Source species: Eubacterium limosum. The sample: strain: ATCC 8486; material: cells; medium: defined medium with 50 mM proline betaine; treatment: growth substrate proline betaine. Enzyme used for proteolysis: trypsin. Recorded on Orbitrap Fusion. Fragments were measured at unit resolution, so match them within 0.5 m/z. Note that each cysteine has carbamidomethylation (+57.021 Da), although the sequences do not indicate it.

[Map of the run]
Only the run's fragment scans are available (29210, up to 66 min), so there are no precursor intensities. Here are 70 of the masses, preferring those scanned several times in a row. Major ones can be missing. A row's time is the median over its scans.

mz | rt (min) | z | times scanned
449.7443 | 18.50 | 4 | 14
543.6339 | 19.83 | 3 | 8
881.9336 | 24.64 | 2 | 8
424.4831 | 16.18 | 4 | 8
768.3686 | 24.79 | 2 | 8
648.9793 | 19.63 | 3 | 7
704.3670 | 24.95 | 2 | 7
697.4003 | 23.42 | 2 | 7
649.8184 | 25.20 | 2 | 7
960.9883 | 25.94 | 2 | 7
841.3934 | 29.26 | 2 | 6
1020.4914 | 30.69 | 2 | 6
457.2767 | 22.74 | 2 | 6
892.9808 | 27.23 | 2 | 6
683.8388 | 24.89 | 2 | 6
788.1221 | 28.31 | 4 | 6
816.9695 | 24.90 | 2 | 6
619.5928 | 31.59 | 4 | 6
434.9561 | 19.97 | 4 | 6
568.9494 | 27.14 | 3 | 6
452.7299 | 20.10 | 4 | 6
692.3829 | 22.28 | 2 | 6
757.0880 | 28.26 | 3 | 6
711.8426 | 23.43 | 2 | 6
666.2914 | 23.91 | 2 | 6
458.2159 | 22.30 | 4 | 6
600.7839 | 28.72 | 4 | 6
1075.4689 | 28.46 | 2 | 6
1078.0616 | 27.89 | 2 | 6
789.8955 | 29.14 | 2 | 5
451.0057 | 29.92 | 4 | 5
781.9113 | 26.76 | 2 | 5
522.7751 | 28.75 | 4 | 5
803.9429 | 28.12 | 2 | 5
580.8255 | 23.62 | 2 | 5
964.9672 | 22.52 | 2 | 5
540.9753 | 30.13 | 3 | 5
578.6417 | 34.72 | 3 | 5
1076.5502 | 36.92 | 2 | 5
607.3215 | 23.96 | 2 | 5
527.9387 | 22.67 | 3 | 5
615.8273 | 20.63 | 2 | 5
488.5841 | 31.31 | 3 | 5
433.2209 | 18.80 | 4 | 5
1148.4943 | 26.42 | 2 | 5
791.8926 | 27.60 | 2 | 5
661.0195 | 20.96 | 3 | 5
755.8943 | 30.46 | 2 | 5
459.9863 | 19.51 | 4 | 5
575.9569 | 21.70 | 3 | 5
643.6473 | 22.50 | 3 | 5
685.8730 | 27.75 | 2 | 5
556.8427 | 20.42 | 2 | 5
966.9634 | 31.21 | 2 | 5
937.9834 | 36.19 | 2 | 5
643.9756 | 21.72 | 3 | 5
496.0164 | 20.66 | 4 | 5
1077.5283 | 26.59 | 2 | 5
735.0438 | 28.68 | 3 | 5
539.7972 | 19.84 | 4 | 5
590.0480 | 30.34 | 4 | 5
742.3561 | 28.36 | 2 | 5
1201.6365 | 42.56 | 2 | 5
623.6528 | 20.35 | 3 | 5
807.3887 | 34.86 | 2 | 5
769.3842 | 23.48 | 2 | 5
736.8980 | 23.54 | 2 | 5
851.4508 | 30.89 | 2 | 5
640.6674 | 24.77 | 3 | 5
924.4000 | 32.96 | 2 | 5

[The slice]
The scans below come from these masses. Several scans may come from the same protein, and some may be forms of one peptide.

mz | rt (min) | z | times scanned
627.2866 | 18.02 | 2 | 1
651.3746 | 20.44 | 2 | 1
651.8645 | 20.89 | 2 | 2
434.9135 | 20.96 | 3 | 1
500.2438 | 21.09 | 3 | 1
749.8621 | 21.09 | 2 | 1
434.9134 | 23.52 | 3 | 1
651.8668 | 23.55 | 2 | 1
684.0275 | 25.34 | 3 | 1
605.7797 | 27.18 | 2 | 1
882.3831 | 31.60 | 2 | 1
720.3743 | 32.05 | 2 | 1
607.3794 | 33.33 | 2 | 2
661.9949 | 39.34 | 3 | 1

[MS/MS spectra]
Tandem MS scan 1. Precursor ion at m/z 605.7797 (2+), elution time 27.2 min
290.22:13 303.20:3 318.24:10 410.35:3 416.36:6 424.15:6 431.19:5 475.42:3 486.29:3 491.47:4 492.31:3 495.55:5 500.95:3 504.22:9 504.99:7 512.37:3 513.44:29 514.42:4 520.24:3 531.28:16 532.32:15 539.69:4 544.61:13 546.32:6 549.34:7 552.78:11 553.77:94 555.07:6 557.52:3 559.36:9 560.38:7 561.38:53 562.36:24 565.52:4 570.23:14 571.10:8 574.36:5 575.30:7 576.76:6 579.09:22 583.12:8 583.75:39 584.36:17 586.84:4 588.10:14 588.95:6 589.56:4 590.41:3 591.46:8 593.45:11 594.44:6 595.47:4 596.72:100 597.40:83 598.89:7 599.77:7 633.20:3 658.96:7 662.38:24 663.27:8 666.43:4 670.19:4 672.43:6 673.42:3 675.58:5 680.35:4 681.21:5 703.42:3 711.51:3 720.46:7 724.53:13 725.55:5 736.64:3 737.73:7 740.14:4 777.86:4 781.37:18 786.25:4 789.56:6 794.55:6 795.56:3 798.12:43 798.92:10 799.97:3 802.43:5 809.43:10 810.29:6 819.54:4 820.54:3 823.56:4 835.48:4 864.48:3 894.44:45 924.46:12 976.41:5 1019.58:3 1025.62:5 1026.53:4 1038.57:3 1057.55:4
Best candidate: ANTN(deam)FMDLQR (prob. 0.85); AN(deam)TNFMDLQR (prob. 0.10)
Source protein: LemA family protein (B2M23_00395, A0AAC9QQY3)
Peak assignments for the leading candidate:
- y2 +QR, 303.20
- y3 +L, 416.36
- y4 +D, 531.28
- y5 +M, 662.38
- y6 +F, 809.43
- y7 +N(deam), 924.46
- y9^2 +NT, 570.23
- b5, 549.34
- b6 +M, 680.35
- y9-H2O^2, 561.38
- y8^2 or y4-H2O, 513.44
- precursor-H2O^2, 596.72
- y6 M+1, 810.29

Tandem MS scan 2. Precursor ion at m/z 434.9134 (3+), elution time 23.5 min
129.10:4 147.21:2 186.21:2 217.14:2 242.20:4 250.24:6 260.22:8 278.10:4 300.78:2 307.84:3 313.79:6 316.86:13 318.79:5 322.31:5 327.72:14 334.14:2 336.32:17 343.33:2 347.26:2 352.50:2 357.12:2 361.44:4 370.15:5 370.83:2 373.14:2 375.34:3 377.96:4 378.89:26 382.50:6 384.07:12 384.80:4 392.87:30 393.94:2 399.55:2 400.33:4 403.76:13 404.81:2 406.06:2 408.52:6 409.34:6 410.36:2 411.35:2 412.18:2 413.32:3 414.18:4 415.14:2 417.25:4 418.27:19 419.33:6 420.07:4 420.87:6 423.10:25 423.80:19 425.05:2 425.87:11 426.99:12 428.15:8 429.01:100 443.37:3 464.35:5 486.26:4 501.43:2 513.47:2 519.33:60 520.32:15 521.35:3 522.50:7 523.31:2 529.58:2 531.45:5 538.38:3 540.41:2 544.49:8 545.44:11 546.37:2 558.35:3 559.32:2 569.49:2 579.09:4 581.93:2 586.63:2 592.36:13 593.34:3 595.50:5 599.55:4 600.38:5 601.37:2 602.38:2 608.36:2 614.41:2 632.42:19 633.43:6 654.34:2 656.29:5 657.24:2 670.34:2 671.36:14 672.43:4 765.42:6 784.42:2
Best candidate: LKN(deam)ENALTGTLK (prob. 0.95)
Source protein: LemA family protein (B2M23_00395, A0AAC9QQY3)
Peak assignments:
- y2 +LK, 260.22
- y4 +GT, 418.27
- y5 +T, 519.33
- y6 +L, 632.42
- y6^2, 316.86
- b4, 486.26
- b5 +N, 600.38
- b6 +A, 671.36
- b6^2, 336.32
- b7 +L, 784.42
- b7^2, 392.87
- y1-H2O, 129.10
- precursor-H2O^3, 429.01
- y4 M+1, 419.33
- y5 M+1, 520.32
- b5 M+1, 601.37
- y6 M+1, 633.43
- b6 M+1, 672.43

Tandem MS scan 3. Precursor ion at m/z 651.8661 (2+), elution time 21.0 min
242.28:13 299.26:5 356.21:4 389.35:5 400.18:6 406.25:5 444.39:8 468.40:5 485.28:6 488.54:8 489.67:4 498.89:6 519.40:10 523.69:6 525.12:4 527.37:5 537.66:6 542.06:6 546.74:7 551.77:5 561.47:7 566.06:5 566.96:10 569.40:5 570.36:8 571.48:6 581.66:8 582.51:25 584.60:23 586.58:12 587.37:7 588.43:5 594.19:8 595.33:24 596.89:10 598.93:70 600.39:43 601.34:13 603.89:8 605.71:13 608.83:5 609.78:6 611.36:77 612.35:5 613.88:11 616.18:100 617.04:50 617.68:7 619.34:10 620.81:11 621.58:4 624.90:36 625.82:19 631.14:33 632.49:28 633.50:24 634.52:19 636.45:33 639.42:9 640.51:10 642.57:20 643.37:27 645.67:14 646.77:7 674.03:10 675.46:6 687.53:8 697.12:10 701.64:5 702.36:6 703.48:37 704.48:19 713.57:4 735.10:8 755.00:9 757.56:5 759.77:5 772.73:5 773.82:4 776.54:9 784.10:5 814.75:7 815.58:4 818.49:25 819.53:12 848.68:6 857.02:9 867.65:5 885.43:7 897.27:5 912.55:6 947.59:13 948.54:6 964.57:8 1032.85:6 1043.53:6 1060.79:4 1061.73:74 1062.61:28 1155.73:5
The same neutral mass as scan 2, at another charge, but 3 min earlier. A modification may sit on another residue here, which would move the fragments between the two sites. Recurring here: that scan's b5, y5 and y6.
Best candidate: LKNEN(deam)ALTGTLK (prob. 0.98)
Source protein: LemA family protein (B2M23_00395, A0AAC9QQY3)
Peak assignments:
- y5, 519.40
- y6 +L, 632.49
- y7 +A, 703.48
- y8 +N(deam), 818.49
- y9 +E, 947.59
- y10 +N, 1061.73
- y11^2 +K, 595.33
- b2 +LK, 242.28
- b3 +N, 356.21
- b4 +E, 485.28
- b5 +N(deam), 600.39
- b4-NH3, 468.40
- b5 M+1, 601.34
- y7 M+1, 704.48
- y8 M+1, 819.53
- y9 M+1, 948.54
- y10 M+1, 1062.61

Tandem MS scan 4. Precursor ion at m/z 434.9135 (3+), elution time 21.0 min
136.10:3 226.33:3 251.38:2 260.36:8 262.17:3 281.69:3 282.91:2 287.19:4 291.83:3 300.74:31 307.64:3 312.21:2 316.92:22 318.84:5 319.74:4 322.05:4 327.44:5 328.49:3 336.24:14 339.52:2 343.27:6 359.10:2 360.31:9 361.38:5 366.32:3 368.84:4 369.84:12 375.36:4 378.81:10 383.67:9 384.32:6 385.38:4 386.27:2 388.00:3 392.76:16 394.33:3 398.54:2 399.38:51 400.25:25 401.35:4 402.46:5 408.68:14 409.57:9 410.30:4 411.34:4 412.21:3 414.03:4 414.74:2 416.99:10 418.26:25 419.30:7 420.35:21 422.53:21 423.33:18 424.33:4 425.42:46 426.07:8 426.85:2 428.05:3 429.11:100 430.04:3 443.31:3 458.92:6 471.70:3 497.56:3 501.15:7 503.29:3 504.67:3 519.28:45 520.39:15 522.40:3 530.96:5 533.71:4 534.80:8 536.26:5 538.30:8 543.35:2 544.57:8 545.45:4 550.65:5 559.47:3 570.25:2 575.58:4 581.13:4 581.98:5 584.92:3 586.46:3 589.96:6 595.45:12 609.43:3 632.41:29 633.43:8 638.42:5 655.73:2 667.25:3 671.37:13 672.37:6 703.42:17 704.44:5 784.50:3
Same precursor as scan 2, but 3 min earlier. A modification may sit on another residue here, which would move the fragments between the two sites. Shared peaks include scan 2's b6, b6^2, b7, b7^2, y4, y5, y6 and y6^2.
Best candidate: LKNEN(deam)ALTGTLK (prob. 0.55); LKN(deam)ENALTGTLK (prob. 0.40)
Source protein: LemA family protein (B2M23_00395, A0AAC9QQY3)
Peak assignments for the leading candidate:
- y4, 418.26
- y5 +T, 519.28
- y6 +L, 632.41
- y6^2, 316.92
- y7 +A, 703.42
- y11^2, 595.45
- b5^2, 300.74
- b6 +A, 671.37
- b6^2, 336.24
- b7 +L, 784.50
- b7^2, 392.76
- b7-H2O^2, 383.67
- y5^2 or y2, 260.36
- precursor-H2O^3, 429.11
- y4 M+1, 419.30
- y5 M+1, 520.39
- y6 M+1, 633.43
- b6 M+1, 672.37
- y7 M+1, 704.44

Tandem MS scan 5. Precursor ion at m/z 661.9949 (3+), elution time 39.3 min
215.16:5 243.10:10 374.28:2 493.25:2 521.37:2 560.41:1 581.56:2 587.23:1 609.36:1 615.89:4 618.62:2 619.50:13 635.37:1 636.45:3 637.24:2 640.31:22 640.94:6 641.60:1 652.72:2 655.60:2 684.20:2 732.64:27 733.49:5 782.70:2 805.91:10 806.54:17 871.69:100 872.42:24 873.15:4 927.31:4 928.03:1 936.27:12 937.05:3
Best candidate: IEMFPSSIIAGMFHFEK (prob. 0.90)
Source protein: LemA family protein (B2M23_00395, A0AAC9QQY3)
Peak assignments:
- y11^2, 640.31
- y13^2 +PS, 732.64
- y14^2 +F, 805.91
- y15^2 +M, 871.69
- y16^2 +E, 936.27
- b2 +IE, 243.10
- a2, 215.16
- a4, 493.25

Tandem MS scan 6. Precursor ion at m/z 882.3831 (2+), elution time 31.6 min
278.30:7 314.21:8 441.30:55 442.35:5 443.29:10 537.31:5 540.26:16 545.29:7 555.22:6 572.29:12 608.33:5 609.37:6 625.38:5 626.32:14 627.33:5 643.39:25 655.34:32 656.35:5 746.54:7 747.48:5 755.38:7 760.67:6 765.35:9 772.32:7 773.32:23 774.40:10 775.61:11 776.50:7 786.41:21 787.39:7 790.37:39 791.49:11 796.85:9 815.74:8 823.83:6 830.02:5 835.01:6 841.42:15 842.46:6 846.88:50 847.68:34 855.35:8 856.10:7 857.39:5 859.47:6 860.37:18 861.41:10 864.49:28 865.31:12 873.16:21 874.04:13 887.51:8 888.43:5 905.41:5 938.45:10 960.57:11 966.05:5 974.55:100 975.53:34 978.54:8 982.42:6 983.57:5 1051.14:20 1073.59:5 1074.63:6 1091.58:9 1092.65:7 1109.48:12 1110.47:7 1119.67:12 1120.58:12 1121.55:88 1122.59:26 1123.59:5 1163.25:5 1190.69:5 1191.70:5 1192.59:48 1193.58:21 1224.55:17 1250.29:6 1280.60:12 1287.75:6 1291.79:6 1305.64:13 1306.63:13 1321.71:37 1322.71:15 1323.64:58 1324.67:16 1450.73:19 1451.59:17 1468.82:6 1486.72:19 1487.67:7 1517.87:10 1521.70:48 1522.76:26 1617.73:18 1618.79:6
Best candidate: NQAEEAFSTMDVYMK (prob. 0.99)
Source protein: LemA family protein (B2M23_00395, A0AAC9QQY3)
Peak assignments:
- y2 +MK, 278.30
- y3 +Y, 441.30
- y4 +V, 540.26
- y5 +D, 655.34
- y6 +M, 786.41
- y7 +T, 887.51
- y8 +S, 974.55
- y9 +F, 1121.55
- y10 +A, 1192.59
- y11 +E, 1321.71
- y12 +E, 1450.73
- y13 +A, 1521.70
- b3 +NQA, 314.21
- b4 +E, 443.29
- b5 +E, 572.29
- b6 +A, 643.39
- b7 +F, 790.37
- b9 +ST, 978.54
- b10 +M, 1109.48
- b11 +D, 1224.55
- b12 +V, 1323.64
- b13 +Y, 1486.72
- b14 +M, 1617.73
- b5-NH3, 555.22
- b6-H2O, 625.38
- b6-NH3, 626.32
- b7-H2O, 772.32
- b7-NH3, 773.32
- b8-H2O, 859.47
- b8-NH3, 860.37
- b9-H2O, 960.57
- b10-H2O, 1091.58
- b12-H2O, 1305.64
- b12-NH3, 1306.63
- b13-H2O, 1468.82
- y3 M+1, 442.35
- b6-NH3 M+1, 627.33
- y5 M+1, 656.35
- b7-NH3 M+1, 774.40
- y6 M+1, 787.39
- b7 M+1, 791.49
- b8-NH3 M+1, 861.41
- y7 M+1, 888.43
- y8 M+1, 975.53
- b10 M+1, 1110.47
- y9 M+1, 1122.59
- y10 M+1, 1193.58
- y11 M+1, 1322.71
- b12 M+1, 1324.67
- y12 M+1, 1451.59
- b13 M+1, 1487.67
- y13 M+1, 1522.76
- b14 M+1, 1618.79

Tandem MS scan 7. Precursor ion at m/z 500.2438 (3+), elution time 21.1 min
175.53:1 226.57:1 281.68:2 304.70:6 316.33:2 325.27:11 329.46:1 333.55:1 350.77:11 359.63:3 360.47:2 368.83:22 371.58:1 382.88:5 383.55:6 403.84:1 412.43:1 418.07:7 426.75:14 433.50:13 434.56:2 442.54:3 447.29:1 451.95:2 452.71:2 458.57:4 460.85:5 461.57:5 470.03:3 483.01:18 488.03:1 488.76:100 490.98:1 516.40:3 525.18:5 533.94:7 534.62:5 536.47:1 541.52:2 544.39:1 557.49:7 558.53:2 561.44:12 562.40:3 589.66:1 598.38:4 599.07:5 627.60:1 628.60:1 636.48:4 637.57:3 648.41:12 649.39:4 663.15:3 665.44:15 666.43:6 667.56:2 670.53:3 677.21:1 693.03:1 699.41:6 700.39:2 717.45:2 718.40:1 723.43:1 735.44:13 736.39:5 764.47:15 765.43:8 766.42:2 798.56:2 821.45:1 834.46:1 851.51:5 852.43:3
Best candidate: KPYFEVSSQEER (prob. 0.99)
Source protein: LemA family protein (B2M23_00395, A0AAC9QQY3)
Peak assignments:
- y3 +EER, 433.50
- y4 +Q, 561.44
- y5 +S, 648.41
- y6 +S, 735.44
- b5, 665.44
- b6 +V, 764.47
- b6^2, 382.88
- b7 +S, 851.51
- b8^2 +S, 470.03
- b9^2 +Q, 533.94
- b10^2 +E, 598.38
- y3 M+1, 434.56
- y4 M+1, 562.40
- y5 M+1, 649.39
- b5 M+1, 666.43
- y6 M+1, 736.39
- b6 M+1, 765.43
- b7 M+1, 852.43

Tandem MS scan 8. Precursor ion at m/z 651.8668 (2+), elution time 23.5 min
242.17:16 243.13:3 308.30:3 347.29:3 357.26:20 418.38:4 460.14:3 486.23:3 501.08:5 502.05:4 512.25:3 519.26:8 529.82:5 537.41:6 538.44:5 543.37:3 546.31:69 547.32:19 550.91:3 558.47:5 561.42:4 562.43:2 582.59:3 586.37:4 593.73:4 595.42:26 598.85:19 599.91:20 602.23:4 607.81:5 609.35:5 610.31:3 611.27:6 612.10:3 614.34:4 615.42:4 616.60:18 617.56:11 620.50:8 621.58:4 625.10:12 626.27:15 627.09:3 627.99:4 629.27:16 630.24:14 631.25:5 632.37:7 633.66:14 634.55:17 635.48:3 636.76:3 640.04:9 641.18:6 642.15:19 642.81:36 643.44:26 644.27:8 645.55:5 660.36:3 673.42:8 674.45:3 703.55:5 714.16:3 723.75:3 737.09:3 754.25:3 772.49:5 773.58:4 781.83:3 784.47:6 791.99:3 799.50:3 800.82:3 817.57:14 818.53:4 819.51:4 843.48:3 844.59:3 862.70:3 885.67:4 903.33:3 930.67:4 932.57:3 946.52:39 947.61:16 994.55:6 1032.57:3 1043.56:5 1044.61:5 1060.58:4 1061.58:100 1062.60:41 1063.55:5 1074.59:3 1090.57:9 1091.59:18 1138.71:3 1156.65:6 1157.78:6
The same neutral mass as scan 2, at another charge and at about the same time. Recurring here: that scan's b4, b7, y4, y5 and y6.
Best candidate: LKN(deam)ENALTGTLK (prob. 0.98)
Source protein: LemA family protein (B2M23_00395, A0AAC9QQY3)
Peak assignments:
- y4, 418.38
- y5 +T, 519.26
- y6 +L, 632.37
- y8 +NA, 817.57
- y9 +E, 946.52
- y10 +N(deam), 1061.58
- y11^2 +K, 595.42
- b2 +LK, 242.17
- b3 +N(deam), 357.26
- b4 +E, 486.23
- b7 +NAL, 784.47
- b11, 1156.65
- y6-NH3, 615.42
- y8-H2O, 799.50
- b11-H2O, 1138.71
- precursor-H2O^2, 642.81
- y8 M+1, 818.53
- y9 M+1, 947.61
- y10 M+1, 1062.60

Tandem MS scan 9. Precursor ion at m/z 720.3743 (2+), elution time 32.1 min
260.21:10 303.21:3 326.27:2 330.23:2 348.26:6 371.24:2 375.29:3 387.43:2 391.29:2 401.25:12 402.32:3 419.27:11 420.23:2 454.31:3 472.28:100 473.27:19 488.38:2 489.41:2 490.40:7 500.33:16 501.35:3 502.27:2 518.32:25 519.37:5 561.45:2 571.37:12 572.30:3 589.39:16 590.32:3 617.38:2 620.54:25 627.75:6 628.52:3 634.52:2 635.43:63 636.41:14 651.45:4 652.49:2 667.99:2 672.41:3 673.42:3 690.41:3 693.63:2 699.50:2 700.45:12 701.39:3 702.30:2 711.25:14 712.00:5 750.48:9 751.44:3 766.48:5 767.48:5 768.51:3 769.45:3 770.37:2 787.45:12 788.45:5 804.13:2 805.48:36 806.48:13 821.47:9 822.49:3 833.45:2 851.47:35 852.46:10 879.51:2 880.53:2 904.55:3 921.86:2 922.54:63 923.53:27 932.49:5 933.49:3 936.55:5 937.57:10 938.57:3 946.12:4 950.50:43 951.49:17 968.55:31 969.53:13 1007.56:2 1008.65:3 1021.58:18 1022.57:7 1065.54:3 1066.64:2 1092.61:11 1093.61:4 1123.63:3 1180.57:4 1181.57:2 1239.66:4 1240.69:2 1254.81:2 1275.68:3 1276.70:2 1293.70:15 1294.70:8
Best candidate: SLFAVAESYPDLK (prob. 0.99)
Source protein: LemA family protein (B2M23_00395, A0AAC9QQY3)
Peak assignments:
- y2 +LK, 260.21
- y3 +D, 375.29
- y4 +P, 472.28
- y5 +Y, 635.43
- y7 +ES, 851.47
- y8 +A, 922.54
- y9 +V, 1021.58
- y10 +A, 1092.61
- y11 +F, 1239.66
- y11^2, 620.54
- b3 +SLF, 348.26
- b4 +A, 419.27
- b5 +V, 518.32
- b6 +A, 589.39
- b8 +ES, 805.48
- b9 +Y, 968.55
- b10 +P, 1065.54
- b11 +D, 1180.57
- b12 +L, 1293.70
- y4-H2O, 454.31
- y7-H2O, 833.45
- y8-H2O, 904.55
- b3-H2O, 330.23
- b4-H2O, 401.25
- b5-H2O, 500.33
- b6-H2O, 571.37
- b7-H2O, 700.45
- b8-H2O, 787.45
- b9-H2O, 950.50
- b12-H2O, 1275.68
- a5, 490.40
- a7, 690.41
- precursor-H2O^2, 711.25
- b4-H2O M+1, 402.32
- b4 M+1, 420.23
- y4 M+1, 473.27
- b5 M+1, 519.37
- b6-H2O M+1, 572.30
- b6 M+1, 590.32
- y5 M+1, 636.41
- b7-H2O M+1, 701.39
- b8-H2O M+1, 788.45
- b8 M+1, 806.48
- y7 M+1, 852.46
- y8 M+1, 923.53
- b9-H2O M+1, 951.49
- b9 M+1, 969.53
- y9 M+1, 1022.57
- b10 M+1, 1066.64
- y10 M+1, 1093.61
- b11 M+1, 1181.57
- y11 M+1, 1240.69
- b12-H2O M+1, 1276.70
- b12 M+1, 1294.70

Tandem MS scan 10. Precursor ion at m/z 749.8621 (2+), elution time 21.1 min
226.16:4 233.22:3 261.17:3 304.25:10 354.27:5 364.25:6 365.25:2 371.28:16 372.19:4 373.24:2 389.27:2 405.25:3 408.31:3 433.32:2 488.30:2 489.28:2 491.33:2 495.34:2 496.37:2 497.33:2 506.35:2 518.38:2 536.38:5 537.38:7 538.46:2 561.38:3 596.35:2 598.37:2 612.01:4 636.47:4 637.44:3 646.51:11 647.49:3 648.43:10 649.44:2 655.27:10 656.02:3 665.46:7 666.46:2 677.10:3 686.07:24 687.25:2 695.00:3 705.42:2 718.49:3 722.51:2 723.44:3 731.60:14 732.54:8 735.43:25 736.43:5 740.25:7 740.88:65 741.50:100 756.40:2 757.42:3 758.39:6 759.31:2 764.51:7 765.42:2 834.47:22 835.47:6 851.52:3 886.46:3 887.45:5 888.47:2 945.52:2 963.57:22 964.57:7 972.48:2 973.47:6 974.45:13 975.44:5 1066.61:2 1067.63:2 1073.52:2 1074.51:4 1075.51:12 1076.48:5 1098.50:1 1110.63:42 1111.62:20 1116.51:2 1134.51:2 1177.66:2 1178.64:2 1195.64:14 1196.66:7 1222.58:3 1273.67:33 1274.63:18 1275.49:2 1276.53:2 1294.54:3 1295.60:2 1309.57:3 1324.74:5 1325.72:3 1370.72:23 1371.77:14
Same neutral mass as scan 7, in a different charge state and at about the same time. Shared peaks include that scan's b5, b6, b7, y3, y4 and y6.
Best candidate: KPYFEVSSQEER (prob. 0.99)
Source protein: LemA family protein (B2M23_00395, A0AAC9QQY3)
Peak assignments:
- y2 +ER, 304.25
- y3 +E, 433.32
- y4 +Q, 561.38
- y6 +SS, 735.43
- y7 +V, 834.47
- y8 +E, 963.57
- y9 +F, 1110.63
- y10 +Y, 1273.67
- y11 +P, 1370.72
- y11^2, 686.07
- b2 +KP, 226.16
- b3 +Y, 389.27
- b4 +F, 536.38
- b5 +E, 665.46
- b6 +V, 764.51
- b7 +S, 851.52
- b9 +SQ, 1066.61
- b10 +E, 1195.64
- b11 +E, 1324.74
- y6-NH3, 718.49
- y8-H2O, 945.52
- b3-H2O, 371.28
- b4-H2O, 518.38
- b10-H2O, 1177.66
- y5 or b5-NH3, 648.43
- precursor-H2O^2, 740.88
- b5 M+1, 666.46
- y6 M+1, 736.43
- b6 M+1, 765.42
- y7 M+1, 835.47
- y8 M+1, 964.57
- b9 M+1, 1067.63
- y9 M+1, 1111.62
- b10 M+1, 1196.66
- y10 M+1, 1274.63
- b11 M+1, 1325.72
- y11 M+1, 1371.77

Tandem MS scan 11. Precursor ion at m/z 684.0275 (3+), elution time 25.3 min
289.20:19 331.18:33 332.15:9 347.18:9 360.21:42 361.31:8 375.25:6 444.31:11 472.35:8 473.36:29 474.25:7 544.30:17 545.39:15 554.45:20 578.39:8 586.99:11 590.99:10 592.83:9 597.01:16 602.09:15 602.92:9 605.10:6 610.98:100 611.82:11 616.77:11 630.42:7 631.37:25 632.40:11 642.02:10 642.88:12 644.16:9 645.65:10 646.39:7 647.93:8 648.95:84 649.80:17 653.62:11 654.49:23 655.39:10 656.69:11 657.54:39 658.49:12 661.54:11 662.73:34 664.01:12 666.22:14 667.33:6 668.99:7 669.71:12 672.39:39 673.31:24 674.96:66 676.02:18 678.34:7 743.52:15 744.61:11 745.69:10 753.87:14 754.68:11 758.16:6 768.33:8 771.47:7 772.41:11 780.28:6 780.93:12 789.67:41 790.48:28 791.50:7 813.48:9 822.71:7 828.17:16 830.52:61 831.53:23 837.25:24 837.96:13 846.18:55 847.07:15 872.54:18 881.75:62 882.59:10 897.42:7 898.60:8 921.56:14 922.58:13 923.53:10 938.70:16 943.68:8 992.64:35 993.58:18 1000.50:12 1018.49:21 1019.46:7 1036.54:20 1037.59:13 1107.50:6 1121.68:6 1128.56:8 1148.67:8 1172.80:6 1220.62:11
Best candidate: VHLTTTDPAGNISAQAIANR (prob. 0.99)
Source protein: Arsenical pump-driving ATPase (arsA, A0AAC9W297)
Peak assignments:
- y2 +NR, 289.20
- y3 +A, 360.21
- y4 +I, 473.36
- y5 +A, 544.30
- y6 +Q, 672.39
- y7 +A, 743.52
- y8 +S, 830.52
- y9 +I, 943.68
- y9^2, 472.35
- y13^2, 642.02
- b7, 768.33
- b11, 1107.50
- b11^2, 554.45
- b12 +I, 1220.62
- b12^2, 610.98
- b15^2 +SAQ, 753.87
- b16^2 +A, 789.67
- b17^2 +I, 846.18
- b18^2 +A, 881.75
- b19^2 +N, 938.70
- y8-NH3, 813.48
- b13^2 or y6-H2O, 654.49
- y3 M+1, 361.31
- y4 M+1, 474.25
- y8 M+1, 831.53

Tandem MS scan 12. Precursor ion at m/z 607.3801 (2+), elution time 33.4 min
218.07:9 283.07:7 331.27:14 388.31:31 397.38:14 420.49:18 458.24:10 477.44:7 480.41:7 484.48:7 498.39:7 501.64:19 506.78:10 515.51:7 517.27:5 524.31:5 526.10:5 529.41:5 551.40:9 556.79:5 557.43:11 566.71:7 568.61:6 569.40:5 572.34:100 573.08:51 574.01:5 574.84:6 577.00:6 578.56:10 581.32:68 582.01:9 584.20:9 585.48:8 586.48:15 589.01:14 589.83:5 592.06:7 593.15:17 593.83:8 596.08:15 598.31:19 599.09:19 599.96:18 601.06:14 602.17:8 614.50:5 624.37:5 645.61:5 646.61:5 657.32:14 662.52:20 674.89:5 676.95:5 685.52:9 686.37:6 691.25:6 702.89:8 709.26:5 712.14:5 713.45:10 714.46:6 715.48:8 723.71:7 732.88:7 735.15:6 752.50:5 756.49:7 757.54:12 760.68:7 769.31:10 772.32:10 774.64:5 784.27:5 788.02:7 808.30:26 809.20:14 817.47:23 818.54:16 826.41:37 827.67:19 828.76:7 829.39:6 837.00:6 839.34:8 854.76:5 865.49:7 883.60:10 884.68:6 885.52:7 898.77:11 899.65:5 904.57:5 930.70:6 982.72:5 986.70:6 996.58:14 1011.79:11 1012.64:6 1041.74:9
Best candidate: TTIAAAIALGLAK (prob. 0.99)
Source protein: Arsenical pump-driving ATPase (arsA, A0AAC9W297)
Peak assignments:
- y2 +AK, 218.07
- y3 +L, 331.27
- y4 +G, 388.31
- y6 +AL, 572.34
- y7 +I, 685.52
- y8 +A, 756.49
- y9 +A, 827.67
- y10 +A, 898.77
- y11 +I, 1011.79
- b5, 458.24
- b6 +A, 529.41
- b8 +IA, 713.45
- b9 +L, 826.41
- b10 +G, 883.60
- b11 +L, 996.58
- b7-H2O, 624.37
- b10-H2O, 865.49
- precursor-H2O^2, 598.31
- y9 M+1, 828.76
- b10 M+1, 884.68
- y10 M+1, 899.65
- y11 M+1, 1012.64

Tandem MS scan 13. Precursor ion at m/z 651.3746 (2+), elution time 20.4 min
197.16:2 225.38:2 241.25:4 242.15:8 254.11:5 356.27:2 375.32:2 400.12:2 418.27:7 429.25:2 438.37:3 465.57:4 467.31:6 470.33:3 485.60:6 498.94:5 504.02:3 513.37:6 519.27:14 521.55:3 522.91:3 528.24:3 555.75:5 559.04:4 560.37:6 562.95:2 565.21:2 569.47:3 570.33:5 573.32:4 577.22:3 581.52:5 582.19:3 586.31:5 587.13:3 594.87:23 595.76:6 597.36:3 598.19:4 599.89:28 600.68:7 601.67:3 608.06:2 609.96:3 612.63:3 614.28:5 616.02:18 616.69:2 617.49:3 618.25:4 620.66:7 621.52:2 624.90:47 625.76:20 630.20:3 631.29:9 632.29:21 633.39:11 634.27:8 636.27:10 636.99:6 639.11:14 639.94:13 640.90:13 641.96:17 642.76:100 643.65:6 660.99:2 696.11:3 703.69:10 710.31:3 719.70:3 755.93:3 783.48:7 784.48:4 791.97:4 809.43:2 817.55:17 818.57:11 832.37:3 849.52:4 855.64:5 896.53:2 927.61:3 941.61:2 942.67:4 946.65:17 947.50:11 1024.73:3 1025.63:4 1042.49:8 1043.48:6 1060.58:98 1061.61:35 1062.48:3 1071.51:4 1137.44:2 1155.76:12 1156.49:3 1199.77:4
Relative to scan 3, this peptide measures about 0.98 Da lighter. Recurring here: that scan's b3, y5, y6, y7 and y11^2.
Best candidate: LKNENALTGTLK (prob. 0.99)
Source protein: LemA family protein (B2M23_00395, A0AAC9QQY3)
Peak assignments:
- y4, 418.27
- y5 +T, 519.27
- y6 +L, 632.29
- y7 +A, 703.69
- y8 +N, 817.55
- y9 +E, 946.65
- y10 +N, 1060.58
- y11^2 +K, 594.87
- b3 +LKN, 356.27
- b7, 783.48
- b9 +TG, 941.61
- b10 +T, 1042.49
- b11 +L, 1155.76
- b4-H2O, 467.31
- b10-NH3, 1025.63
- precursor-H2O^2, 642.76
- y6 M+1, 633.39
- b7 M+1, 784.48
- y8 M+1, 818.57
- y9 M+1, 947.50
- y10 M+1, 1061.61

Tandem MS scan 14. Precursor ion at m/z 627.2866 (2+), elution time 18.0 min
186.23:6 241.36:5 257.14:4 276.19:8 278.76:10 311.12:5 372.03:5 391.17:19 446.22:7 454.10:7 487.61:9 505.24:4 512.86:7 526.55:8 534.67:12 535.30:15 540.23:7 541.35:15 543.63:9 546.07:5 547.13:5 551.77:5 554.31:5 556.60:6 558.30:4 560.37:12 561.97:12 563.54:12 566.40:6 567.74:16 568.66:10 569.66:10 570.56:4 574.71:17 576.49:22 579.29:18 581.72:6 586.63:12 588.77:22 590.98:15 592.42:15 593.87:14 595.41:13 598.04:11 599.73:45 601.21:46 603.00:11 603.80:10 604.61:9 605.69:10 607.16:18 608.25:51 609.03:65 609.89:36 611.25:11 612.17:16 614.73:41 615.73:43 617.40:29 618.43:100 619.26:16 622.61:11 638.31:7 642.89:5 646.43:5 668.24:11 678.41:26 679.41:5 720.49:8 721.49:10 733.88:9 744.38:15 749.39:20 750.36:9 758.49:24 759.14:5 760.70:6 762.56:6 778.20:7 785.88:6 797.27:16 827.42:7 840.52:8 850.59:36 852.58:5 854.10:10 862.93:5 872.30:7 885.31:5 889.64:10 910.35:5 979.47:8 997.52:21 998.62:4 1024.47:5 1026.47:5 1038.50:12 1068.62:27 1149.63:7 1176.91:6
Best candidate: NAAM(ox)TASSIDEK (prob. 0.99)
Source protein: LemA family protein (B2M23_00395, A0AAC9QQY3)
Peak assignments:
- y2 +EK, 276.19
- y3 +D, 391.17
- y6 +SSI, 678.41
- y7 +A, 749.39
- y8 +T, 850.59
- y9 +M(ox), 997.52
- y10 +A, 1068.62
- b2 +NA, 186.23
- b3 +A, 257.14
- b5 +M(ox)T, 505.24
- b6 +A, 576.49
- y9-H2O, 979.47
- b6-H2O, 558.30
- b7-NH3, 646.43
- precursor-H2O^2, 618.43
- y6 M+1, 679.41
- y9 M+1, 998.62

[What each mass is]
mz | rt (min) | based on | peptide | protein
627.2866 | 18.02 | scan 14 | NAAM(ox)TASSIDEK | LemA family protein (A0AAC9QQY3)
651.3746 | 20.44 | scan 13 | LKNENALTGTLK | LemA family protein (A0AAC9QQY3)
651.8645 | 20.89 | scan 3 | LKNEN(deam)ALTGTLK | LemA family protein (A0AAC9QQY3)
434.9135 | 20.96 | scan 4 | LKNEN(deam)ALTGTLK (site uncertain) | LemA family protein (A0AAC9QQY3)
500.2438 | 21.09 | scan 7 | KPYFEVSSQEER | LemA family protein (A0AAC9QQY3)
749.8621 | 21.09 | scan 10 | KPYFEVSSQEER | LemA family protein (A0AAC9QQY3)
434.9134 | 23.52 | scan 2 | LKN(deam)ENALTGTLK | LemA family protein (A0AAC9QQY3)
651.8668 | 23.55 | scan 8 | LKN(deam)ENALTGTLK | LemA family protein (A0AAC9QQY3)
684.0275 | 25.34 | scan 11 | VHLTTTDPAGNISAQAIANR | arsA
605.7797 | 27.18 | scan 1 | ANTN(deam)FMDLQR (site uncertain) | LemA family protein (A0AAC9QQY3)
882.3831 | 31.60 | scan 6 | NQAEEAFSTMDVYMK | LemA family protein (A0AAC9QQY3)
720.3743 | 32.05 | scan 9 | SLFAVAESYPDLK | LemA family protein (A0AAC9QQY3)
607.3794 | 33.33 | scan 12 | TTIAAAIALGLAK | arsA
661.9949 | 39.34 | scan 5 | IEMFPSSIIAGMFHFEK | LemA family protein (A0AAC9QQY3)

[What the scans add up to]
- Scans 1, 2, 3, 4, 5, 6, 7, 8, 9, 10, 13 and 14: 7 peptides of LemA family protein (B2M23_00395, A0AAC9QQY3). These scans cover residues 30-44, 76-122 and 149-177 of its 184 residues.
- Scans 11 and 12: 2 peptides of Arsenical pump-driving ATPase (arsA, A0AAC9W297). These scans cover residues 342-354 and 359-378 of its 571 residues.